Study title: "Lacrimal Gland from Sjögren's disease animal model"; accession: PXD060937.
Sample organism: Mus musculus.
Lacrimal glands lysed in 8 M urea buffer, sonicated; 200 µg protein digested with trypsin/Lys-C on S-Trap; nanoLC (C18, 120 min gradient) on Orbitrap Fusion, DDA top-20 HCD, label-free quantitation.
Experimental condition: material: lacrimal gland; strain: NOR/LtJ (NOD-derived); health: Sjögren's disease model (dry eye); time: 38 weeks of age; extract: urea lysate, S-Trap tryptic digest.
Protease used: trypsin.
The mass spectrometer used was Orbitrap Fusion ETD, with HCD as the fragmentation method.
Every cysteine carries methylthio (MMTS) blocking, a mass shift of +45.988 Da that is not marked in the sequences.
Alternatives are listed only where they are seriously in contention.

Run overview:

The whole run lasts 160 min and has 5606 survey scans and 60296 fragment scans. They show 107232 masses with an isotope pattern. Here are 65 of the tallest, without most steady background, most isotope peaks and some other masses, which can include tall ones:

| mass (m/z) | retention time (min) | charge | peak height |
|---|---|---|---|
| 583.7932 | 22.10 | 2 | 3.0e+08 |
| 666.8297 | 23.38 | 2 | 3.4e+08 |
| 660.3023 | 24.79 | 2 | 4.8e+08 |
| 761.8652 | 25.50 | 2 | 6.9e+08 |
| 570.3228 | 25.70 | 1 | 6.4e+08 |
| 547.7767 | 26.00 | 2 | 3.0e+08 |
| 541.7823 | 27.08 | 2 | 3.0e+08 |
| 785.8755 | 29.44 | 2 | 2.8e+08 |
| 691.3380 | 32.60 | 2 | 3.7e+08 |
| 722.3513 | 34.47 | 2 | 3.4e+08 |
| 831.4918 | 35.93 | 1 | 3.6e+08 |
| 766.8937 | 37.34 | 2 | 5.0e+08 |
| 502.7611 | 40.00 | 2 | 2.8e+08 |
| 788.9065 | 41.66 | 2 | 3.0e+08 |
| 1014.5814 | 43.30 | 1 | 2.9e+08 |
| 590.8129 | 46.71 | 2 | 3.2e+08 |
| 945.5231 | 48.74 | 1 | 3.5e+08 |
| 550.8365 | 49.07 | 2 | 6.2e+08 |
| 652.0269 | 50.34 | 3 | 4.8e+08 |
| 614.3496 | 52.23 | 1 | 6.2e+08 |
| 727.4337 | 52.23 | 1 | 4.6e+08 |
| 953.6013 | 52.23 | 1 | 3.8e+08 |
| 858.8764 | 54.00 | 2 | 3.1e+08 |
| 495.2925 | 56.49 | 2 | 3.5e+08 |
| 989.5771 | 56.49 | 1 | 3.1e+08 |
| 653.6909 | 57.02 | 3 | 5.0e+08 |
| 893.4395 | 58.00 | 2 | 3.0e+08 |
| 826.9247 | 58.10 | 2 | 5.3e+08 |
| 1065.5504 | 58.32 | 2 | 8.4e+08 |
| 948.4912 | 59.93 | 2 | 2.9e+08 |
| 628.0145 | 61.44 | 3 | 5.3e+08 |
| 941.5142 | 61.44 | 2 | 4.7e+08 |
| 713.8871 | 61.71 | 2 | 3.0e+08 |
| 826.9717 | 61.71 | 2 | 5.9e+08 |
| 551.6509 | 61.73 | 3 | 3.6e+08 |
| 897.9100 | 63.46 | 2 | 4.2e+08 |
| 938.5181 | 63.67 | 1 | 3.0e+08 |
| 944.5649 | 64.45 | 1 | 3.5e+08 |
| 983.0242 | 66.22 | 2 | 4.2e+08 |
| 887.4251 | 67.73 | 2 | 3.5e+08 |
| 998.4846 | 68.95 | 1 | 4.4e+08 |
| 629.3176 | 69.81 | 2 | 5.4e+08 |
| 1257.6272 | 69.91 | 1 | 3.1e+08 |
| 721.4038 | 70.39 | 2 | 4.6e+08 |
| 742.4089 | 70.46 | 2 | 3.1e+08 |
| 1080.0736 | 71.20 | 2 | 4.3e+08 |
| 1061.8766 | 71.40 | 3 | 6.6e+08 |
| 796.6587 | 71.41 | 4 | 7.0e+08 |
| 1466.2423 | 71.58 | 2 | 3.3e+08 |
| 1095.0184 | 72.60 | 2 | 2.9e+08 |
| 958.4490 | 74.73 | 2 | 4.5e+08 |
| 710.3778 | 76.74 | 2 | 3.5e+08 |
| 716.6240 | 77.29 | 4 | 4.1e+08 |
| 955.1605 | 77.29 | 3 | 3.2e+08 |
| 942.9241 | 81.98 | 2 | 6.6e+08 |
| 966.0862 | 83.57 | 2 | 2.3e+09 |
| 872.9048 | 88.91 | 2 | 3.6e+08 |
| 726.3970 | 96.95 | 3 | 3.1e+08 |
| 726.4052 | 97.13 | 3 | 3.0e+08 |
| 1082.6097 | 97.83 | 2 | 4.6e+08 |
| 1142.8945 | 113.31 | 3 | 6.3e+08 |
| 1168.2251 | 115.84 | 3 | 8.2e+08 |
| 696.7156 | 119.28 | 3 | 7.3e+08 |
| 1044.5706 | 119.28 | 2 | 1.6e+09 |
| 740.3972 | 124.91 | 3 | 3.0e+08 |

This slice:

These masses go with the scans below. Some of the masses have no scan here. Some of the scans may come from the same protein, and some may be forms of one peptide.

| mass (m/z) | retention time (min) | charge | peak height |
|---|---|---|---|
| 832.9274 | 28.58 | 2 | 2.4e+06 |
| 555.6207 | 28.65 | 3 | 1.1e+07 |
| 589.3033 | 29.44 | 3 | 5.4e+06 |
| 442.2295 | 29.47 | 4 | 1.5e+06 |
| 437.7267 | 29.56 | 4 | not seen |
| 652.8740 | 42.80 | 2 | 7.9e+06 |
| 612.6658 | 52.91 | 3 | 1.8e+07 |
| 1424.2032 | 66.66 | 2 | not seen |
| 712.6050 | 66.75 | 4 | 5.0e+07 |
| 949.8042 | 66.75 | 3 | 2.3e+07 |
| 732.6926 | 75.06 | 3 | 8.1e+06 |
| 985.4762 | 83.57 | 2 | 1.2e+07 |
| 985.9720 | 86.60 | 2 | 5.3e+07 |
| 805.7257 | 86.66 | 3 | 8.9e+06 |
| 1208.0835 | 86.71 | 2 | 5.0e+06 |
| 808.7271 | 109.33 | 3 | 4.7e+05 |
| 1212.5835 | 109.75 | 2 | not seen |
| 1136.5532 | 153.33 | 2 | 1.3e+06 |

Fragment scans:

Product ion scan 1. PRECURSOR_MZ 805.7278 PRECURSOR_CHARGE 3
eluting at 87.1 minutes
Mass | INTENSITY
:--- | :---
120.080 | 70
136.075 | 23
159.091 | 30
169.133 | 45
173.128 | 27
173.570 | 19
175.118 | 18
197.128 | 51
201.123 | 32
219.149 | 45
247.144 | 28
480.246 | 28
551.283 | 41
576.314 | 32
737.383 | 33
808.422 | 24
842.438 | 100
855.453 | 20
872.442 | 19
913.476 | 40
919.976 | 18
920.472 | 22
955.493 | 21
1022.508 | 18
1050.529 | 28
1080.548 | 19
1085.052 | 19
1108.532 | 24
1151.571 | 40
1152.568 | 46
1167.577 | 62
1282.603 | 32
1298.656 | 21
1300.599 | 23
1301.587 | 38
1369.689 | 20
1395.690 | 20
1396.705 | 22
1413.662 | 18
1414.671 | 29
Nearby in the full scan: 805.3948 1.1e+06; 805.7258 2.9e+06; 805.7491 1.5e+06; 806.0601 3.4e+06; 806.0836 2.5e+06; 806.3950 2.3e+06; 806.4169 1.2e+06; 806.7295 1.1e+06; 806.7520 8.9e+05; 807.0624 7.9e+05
Peak labels: 120.080 [Imm-F], 159.091 [Imm-W], 173.128 [a2], 201.123 [b2], 480.246 [y4], 551.283 [y5], 576.314 [int PLHID], 737.383 [y7], 808.422 [y8], 955.493 [y9], 1167.577 [y11], 1282.603 [y12], 1395.690 [y13], 1396.705 [y13 13C]
Call: LSGDWNPLHIDPDFASVAGFEK, 0.90

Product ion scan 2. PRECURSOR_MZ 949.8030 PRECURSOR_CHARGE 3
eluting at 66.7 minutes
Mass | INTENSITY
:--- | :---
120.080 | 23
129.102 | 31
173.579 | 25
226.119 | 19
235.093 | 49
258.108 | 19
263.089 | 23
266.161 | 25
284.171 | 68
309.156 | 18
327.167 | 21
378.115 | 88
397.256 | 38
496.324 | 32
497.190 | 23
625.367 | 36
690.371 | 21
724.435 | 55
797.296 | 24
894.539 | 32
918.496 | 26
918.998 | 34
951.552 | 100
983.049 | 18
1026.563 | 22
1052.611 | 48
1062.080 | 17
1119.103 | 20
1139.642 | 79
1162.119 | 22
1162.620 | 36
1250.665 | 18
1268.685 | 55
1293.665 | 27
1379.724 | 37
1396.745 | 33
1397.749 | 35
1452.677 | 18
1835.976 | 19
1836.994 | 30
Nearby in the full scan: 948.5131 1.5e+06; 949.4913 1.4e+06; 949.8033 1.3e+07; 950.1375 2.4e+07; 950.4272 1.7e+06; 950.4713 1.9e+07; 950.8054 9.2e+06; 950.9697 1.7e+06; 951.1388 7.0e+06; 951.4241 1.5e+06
Peak labels: 120.080 [Imm-F], 129.102 [y1-H2O], 226.119 [int PQ], 235.093 [a2], 258.108 [int QE], 263.089 [b2], 266.161 [y2-H2O], 284.171 [y2], 309.156 [int PQT-H2O], 327.167 [int PQT], 378.115 [b3], 397.256 [y3], 496.324 [y4], 625.367 [y5], 724.435 [y6], 797.296 [b7], 894.539 [y8], 918.496 [y17++], 918.998 [y17++ 13C], 1052.611 [y10], 1139.642 [y11], 1162.119 [y22++], 1162.620 [y22++ 13C], 1250.665 [y12-H2O], 1268.685 [y12], 1379.724 [y13-NH3], 1396.745 [y13], 1397.749 [y13 13C], 1835.976 [y17], 1836.994 [y17 13C]
Call: ICDFSNASKPQTIQESTGGIVEVLHK, 0.99

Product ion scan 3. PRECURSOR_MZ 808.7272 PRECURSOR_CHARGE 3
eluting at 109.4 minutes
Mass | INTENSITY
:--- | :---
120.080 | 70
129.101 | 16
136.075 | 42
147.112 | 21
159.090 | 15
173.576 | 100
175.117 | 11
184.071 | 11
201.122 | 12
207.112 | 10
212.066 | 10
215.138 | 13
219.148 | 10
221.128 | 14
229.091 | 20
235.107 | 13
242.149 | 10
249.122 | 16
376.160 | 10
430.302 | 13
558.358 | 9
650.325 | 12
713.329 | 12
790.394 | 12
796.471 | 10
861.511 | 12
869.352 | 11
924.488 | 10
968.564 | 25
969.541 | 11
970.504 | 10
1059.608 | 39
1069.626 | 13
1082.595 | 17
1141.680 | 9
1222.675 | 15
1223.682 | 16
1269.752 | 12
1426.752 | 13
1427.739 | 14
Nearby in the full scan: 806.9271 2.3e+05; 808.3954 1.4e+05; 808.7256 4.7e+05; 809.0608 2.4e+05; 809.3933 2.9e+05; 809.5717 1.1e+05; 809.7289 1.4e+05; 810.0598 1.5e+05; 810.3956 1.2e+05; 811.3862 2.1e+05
Peak labels: 120.080 [Imm-F], 129.101 [y1-H2O], 147.112 [y1], 212.066 [b2-NH3], 229.091 [b2], 376.160 [b3], 430.302 [y4], 1222.675 [y11], 1223.682 [y11 13C], 1426.752 [y13]
Call: NNFSDTGNFGFGIQEHIDLGIK selected as M+1, 0.85 or anything else, 0.15

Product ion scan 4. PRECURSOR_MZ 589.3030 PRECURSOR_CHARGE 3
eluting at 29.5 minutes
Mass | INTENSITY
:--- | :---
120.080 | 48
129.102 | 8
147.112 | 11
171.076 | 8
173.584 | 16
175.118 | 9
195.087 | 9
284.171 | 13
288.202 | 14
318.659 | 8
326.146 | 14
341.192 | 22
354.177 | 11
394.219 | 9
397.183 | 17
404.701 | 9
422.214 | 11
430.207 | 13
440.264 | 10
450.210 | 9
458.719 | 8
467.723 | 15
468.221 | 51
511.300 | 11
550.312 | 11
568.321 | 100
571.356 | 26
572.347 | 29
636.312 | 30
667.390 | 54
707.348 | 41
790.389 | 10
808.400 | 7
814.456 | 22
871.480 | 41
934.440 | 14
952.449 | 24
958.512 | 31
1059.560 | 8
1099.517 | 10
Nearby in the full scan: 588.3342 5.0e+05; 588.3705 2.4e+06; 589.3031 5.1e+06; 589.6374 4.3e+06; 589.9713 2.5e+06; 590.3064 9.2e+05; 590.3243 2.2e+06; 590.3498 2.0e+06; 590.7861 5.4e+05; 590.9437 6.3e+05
Peak labels: 120.080 [Imm-F], 129.102 [y1-H2O], 147.112 [y1], 171.076 [b2-H2O], 195.087 [int GH], 284.171 [y2], 318.659 [b7++], 326.146 [b3], 341.192 [y3], 354.177 [b8++], 397.183 [b4], 404.701 [b9++], 440.264 [y4], 450.210 [b5-H2O], 467.723 [b11-H2O++], 468.221 [b5], 511.300 [y5], 568.321 [y6], 636.312 [b7], 667.390 [y7], 707.348 [b8], 790.389 [b9-H2O], 808.400 [b9], 814.456 [y8], 871.480 [y9], 934.440 [b11-H2O], 952.449 [b11], 958.512 [y10], 1059.560 [y11], 1099.517 [b12]
Call: TSHAAPAATSGFVGAVGHK, 0.99

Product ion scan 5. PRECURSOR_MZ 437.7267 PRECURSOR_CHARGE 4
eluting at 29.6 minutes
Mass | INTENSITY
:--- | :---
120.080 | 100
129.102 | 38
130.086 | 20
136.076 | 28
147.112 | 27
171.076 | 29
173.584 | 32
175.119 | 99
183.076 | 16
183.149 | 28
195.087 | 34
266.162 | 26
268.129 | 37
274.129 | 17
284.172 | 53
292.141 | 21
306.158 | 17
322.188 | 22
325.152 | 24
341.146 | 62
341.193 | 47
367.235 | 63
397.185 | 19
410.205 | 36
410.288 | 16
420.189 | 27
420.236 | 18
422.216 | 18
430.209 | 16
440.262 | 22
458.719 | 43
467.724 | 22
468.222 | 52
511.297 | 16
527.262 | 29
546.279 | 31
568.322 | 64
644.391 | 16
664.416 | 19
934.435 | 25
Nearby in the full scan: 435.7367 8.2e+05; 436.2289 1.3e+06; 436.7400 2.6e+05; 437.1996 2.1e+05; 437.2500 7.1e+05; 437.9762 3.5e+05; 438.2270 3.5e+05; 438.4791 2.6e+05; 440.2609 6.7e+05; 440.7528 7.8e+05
Peak labels: 120.080 [Imm-F], 129.102 [y1-H2O], 130.086 [y1-NH3], 147.112 [y1], 171.076 [b2-H2O], 195.087 [int GH], 266.162 [y2-H2O], 274.129 [b6-H2O++], 284.172 [y2], 341.193 [y3], 397.185 [b4], 410.205 [int PAAT(-18.01)S], 430.209 [b10-H2O++], 440.262 [y4], 458.719 [b11-H2O++], 467.724 [b11++], 468.222 [b5], 511.297 [y5], 568.322 [y6], 934.435 [b11]
Call: TSHAAPAAT(-18.01)SGFVGAVGHK, 0.50 or TSHAAPAATS(-18.01)GFVGAVGHK, 0.35 or anything else, 0.15

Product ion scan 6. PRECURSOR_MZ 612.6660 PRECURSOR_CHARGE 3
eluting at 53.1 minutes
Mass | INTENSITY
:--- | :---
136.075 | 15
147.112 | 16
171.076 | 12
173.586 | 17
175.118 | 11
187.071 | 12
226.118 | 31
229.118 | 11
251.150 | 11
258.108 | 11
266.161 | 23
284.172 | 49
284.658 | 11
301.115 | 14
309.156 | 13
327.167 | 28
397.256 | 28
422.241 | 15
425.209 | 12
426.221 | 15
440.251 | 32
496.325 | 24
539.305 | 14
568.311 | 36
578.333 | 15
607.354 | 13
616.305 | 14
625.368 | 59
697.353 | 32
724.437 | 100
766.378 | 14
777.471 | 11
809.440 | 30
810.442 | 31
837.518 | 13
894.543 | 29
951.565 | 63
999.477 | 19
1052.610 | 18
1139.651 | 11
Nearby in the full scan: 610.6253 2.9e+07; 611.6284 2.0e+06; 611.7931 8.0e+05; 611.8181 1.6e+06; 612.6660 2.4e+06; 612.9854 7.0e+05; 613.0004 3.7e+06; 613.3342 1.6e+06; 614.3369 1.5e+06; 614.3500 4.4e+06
Against scan 2, this peptide measures about 1011.41 Da lighter. The peaks in common include scan 2's y2, y3, y4, y5, y6, y8, y10 and y11.
Peak labels: 147.112 [y1], 226.118 [b2], 229.118 [int VE], 251.150 [int LH], 258.108 [int QE], 266.161 [y2-H2O], 284.172 [y2], 309.156 [b3-H2O], 327.167 [b3], 397.256 [y3], 422.241 [b4-H2O], 440.251 [b4], 496.325 [y4], 568.311 [b5], 607.354 [y5-H2O], 625.368 [y5], 697.353 [b6], 724.437 [y6], 766.378 [b7-H2O], 837.518 [y7], 894.543 [y8], 951.565 [y9], 999.477 [b10], 1052.610 [y10], 1139.651 [y11]
Call: PQTIQESTGGIVEVLHK, 0.99

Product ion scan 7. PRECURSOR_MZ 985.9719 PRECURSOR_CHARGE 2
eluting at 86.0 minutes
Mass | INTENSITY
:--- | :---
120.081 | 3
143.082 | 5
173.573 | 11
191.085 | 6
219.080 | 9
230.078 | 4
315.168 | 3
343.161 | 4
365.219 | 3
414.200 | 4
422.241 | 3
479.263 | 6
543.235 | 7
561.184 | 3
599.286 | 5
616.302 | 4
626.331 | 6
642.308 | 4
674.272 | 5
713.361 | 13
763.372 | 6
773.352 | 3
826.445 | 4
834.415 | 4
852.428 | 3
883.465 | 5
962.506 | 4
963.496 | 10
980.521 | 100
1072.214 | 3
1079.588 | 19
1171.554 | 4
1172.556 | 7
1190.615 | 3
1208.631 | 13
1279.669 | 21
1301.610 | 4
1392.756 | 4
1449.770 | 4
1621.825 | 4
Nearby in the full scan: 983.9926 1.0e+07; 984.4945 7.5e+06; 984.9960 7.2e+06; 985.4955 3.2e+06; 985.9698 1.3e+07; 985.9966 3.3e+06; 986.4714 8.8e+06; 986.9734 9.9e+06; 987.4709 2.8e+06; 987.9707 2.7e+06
Peak labels: 120.081 [Imm-F], 191.085 [a2], 219.080 [b2], 230.078 [int N(+0.98)GG], 343.161 [int N(+0.98)GGL], 365.219 [y3], 479.263 [y4], 561.184 [b6-H2O], 626.331 [y5], 713.361 [y6], 826.445 [y7], 883.465 [y8], 962.506 [y9-H2O], 963.496 [y9-NH3], 980.521 [y9], 1079.588 [y10], 1190.615 [y11-H2O], 1208.631 [y11], 1279.669 [y12], 1392.756 [y13], 1449.770 [y14], 1621.825 [y16]
Call: SMMN(+0.98)GGLAEVPGLSFNFAK, 0.95

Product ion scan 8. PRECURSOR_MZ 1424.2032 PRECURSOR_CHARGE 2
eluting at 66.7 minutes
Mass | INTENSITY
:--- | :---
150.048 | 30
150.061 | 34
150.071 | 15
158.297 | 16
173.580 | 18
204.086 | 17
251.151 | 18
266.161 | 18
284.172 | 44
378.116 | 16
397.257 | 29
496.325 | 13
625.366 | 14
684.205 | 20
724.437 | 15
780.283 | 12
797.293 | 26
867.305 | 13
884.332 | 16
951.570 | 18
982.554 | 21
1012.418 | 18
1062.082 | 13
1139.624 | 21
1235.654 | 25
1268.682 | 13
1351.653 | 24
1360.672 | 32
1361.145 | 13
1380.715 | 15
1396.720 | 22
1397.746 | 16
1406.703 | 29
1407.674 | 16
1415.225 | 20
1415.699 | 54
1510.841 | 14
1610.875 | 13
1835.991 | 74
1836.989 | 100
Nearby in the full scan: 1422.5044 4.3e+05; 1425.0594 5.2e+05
Same neutral mass as scan 2, in a different charge state and at about the same time. Recurring here: scan 2's y3, y4, y5, y6, y11, y12, y13 and y17.
Peak labels: 251.151 [int LH], 266.161 [y2-H2O], 284.172 [y2], 378.116 [b3], 397.257 [y3], 496.325 [y4], 625.366 [y5], 724.437 [y6], 780.283 [b7-NH3], 797.293 [b7], 867.305 [b8-NH3], 884.332 [b8], 951.570 [y9], 982.554 [y18++], 1012.418 [b9], 1139.624 [y11], 1235.654 [y23++], 1268.682 [y12], 1396.720 [y13], 1415.225 [parent-H2O++], 1415.699 [parent-NH3++], 1610.875 [y15], 1835.991 [y17], 1836.989 [y17 13C]
Call: ICDFSNASKPQTIQESTGGIVEVLHK, 0.99

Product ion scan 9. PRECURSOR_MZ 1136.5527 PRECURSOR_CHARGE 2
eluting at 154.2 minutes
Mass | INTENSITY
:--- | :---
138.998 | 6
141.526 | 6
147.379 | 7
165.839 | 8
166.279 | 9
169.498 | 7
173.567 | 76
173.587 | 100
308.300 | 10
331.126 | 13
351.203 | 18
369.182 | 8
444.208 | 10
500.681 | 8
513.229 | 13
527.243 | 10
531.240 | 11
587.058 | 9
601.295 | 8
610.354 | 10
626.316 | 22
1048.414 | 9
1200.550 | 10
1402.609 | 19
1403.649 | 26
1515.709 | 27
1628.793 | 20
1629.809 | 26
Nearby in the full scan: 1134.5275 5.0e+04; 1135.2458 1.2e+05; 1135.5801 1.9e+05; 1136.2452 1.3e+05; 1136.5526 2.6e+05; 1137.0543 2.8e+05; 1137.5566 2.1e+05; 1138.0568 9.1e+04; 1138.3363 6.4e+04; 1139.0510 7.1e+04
Peak labels: 331.126 [b4], 351.203 [y3], 513.229 [b6-H2O], 531.240 [b6], 626.316 [b7-H2O], 1200.550 [y10], 1402.609 [y12], 1515.709 [y13], 1628.793 [y14], 1629.809 [y14 13C]
Call: GSADVTIIISDEDFMEVVFGK, 0.90

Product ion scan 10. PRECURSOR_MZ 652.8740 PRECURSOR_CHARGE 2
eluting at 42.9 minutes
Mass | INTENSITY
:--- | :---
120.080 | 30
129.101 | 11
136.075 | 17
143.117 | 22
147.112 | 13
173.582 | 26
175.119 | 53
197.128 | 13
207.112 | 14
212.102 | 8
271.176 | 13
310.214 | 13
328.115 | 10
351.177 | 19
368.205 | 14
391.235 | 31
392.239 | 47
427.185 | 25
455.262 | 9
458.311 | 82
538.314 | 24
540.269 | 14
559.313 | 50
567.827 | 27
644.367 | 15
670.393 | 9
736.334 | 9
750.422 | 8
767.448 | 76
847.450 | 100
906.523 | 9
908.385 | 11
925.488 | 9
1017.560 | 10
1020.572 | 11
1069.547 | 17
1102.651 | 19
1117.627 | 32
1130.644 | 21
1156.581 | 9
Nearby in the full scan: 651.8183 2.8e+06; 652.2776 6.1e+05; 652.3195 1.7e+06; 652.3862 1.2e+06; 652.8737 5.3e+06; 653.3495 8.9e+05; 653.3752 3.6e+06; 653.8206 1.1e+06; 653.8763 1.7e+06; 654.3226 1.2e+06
Peak labels: 143.117 [a2], 175.119 [y1], 197.128 [int VP], 271.176 [y2-NH3], 368.205 [int PNR], 458.311 [y4], 538.314 [b5], 559.313 [y10-NH3++], 567.827 [y10++], 644.367 [parent-NH3++], 670.393 [y6], 750.422 [y7-NH3], 767.448 [y7], 847.450 [b8], 906.523 [y8-NH3], 1017.560 [b10], 1020.572 [y9-NH3], 1102.651 [a11], 1117.627 [y10-NH3], 1130.644 [b11]
Call: AVPNRPPDAVLR, 0.99

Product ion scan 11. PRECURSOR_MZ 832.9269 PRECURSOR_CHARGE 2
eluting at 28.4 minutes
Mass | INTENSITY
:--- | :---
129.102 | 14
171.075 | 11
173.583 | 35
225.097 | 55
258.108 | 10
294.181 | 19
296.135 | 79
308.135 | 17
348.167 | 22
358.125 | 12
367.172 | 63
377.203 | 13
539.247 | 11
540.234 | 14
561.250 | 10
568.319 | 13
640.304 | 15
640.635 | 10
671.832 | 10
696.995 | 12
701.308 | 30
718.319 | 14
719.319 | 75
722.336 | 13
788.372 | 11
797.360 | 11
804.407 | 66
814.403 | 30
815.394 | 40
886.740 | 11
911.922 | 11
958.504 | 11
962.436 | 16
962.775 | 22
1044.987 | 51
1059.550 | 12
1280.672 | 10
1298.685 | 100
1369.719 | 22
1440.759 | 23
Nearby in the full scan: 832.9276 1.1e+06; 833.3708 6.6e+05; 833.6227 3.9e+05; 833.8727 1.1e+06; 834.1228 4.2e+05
Relative to scan 4, the neutral mass is about 101.05 Da lighter. Recurring here: that scan's y6, y10 and y11. Shifted by that mass: scan 4's b3 to 225.097 (b2 here), b4 to 296.135 (b3 here), b5 to 367.172 (b4 here).
Peak labels: 129.102 [y1-H2O], 225.097 [b2], 296.135 [b3], 367.172 [b4], 568.319 [y6], 958.504 [y10], 1059.550 [y11], 1280.672 [y14-H2O], 1298.685 [y14], 1369.719 [y15], 1440.759 [y16]
Call: SHAAPAATSGFVGAVGHK, 0.90

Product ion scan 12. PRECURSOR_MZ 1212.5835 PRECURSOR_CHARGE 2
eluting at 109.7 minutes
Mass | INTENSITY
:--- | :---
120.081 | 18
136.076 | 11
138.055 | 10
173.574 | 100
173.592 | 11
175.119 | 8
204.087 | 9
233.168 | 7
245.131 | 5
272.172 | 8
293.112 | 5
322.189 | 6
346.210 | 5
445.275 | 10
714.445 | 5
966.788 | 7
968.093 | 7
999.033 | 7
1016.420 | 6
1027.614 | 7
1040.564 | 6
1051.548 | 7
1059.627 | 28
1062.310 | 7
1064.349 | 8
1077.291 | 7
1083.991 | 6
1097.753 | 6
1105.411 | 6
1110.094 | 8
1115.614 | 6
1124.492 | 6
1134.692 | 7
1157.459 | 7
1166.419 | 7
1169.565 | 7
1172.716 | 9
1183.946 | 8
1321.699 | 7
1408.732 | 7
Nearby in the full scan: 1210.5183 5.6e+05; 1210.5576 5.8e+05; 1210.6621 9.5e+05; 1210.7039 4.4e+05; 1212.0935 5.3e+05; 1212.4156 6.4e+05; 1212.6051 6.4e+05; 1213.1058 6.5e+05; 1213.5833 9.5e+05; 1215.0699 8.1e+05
Peak labels: 120.081 [Imm-F], 136.076 [Imm-Y], 346.210 [y3], 445.275 [y4], 714.445 [y7], 1016.420 [b9], 1059.627 [y10], 1172.716 [y11], 1321.699 [y12], 1408.732 [y13]
Call: FVYEGSADFSCLPTFGVIVAQK, 0.90

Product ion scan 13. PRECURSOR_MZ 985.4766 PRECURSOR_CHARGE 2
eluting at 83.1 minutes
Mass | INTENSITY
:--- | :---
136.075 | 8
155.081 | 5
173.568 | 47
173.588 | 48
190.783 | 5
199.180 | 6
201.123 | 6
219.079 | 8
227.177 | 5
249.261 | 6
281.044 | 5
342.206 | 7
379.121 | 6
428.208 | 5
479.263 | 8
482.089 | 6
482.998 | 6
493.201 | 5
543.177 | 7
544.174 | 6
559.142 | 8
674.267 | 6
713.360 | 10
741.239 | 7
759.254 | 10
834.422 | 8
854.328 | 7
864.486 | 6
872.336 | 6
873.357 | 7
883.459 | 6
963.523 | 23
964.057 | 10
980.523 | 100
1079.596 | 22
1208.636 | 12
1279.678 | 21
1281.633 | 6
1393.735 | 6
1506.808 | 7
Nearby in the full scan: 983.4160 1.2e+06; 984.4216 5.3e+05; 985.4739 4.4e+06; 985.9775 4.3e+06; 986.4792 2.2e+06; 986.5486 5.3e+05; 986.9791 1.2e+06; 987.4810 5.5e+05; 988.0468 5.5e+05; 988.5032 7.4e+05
Relative to scan 7, this peptide measures about 0.99 Da lighter. Recurring here: scan 7's b2, y4, y6, y8, y9, y10, y11 and y12.
Peak labels: 155.081 [int PG], 201.123 [y2-NH3], 219.079 [b2], 479.263 [y4], 674.267 [b7-NH3], 713.360 [y6], 873.357 [b9-H2O], 883.459 [y8], 980.523 [y9], 1079.596 [y10], 1208.636 [y11], 1279.678 [y12], 1506.808 [y15]
Call: SMMNGGLAEVPGLSFNFAK, 0.99

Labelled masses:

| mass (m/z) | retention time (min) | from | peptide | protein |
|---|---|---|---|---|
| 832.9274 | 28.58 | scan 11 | SHAAPAATSGFVGAVGHK | Hsd17b4 |
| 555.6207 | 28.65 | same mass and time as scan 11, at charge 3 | SHAAPAATSGFVGAVGHK | Hsd17b4 |
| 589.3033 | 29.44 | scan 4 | TSHAAPAATSGFVGAVGHK | Hsd17b4 |
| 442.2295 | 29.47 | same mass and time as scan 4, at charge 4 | TSHAAPAATSGFVGAVGHK | Hsd17b4 |
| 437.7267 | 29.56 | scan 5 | TSHAAPAAT(-18.01)SGFVGAVGHK (site uncertain) | Hsd17b4 |
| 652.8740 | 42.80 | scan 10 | AVPNRPPDAVLR | Hsd17b4 |
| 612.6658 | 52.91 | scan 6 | PQTIQESTGGIVEVLHK | Hsd17b4 |
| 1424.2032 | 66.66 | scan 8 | ICDFSNASKPQTIQESTGGIVEVLHK | Hsd17b4 |
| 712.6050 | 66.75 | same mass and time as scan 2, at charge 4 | ICDFSNASKPQTIQESTGGIVEVLHK | Hsd17b4 |
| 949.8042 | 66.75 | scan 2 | ICDFSNASKPQTIQESTGGIVEVLHK | Hsd17b4 |
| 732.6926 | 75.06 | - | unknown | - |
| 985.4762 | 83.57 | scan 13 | SMMNGGLAEVPGLSFNFAK | Hsd17b4 |
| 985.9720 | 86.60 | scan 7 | SMMN(+0.98)GGLAEVPGLSFNFAK | Hsd17b4 |
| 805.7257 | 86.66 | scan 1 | LSGDWNPLHIDPDFASVAGFEK | Hsd17b4 |
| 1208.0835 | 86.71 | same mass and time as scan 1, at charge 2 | LSGDWNPLHIDPDFASVAGFEK | Hsd17b4 |
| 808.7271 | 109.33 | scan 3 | NNFSDTGNFGFGIQEHIDLGIK selected as M+1 | Rpl11 |
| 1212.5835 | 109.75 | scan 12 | FVYEGSADFSCLPTFGVIVAQK | Hsd17b4 |
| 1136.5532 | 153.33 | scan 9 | GSADVTIIISDEDFMEVVFGK | Hsd17b4 |

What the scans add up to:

- Scans 1, 2, 4, 5, 6, 7, 8, 9, 10, 11, 12 and 13: 9 peptides of Peroxisomal multifunctional enzyme type 2 (Hsd17b4, P51660). These scans cover residues 276-301, 312-330, 362-402, 482-493, 506-527 and 681-701 of its 735 residues.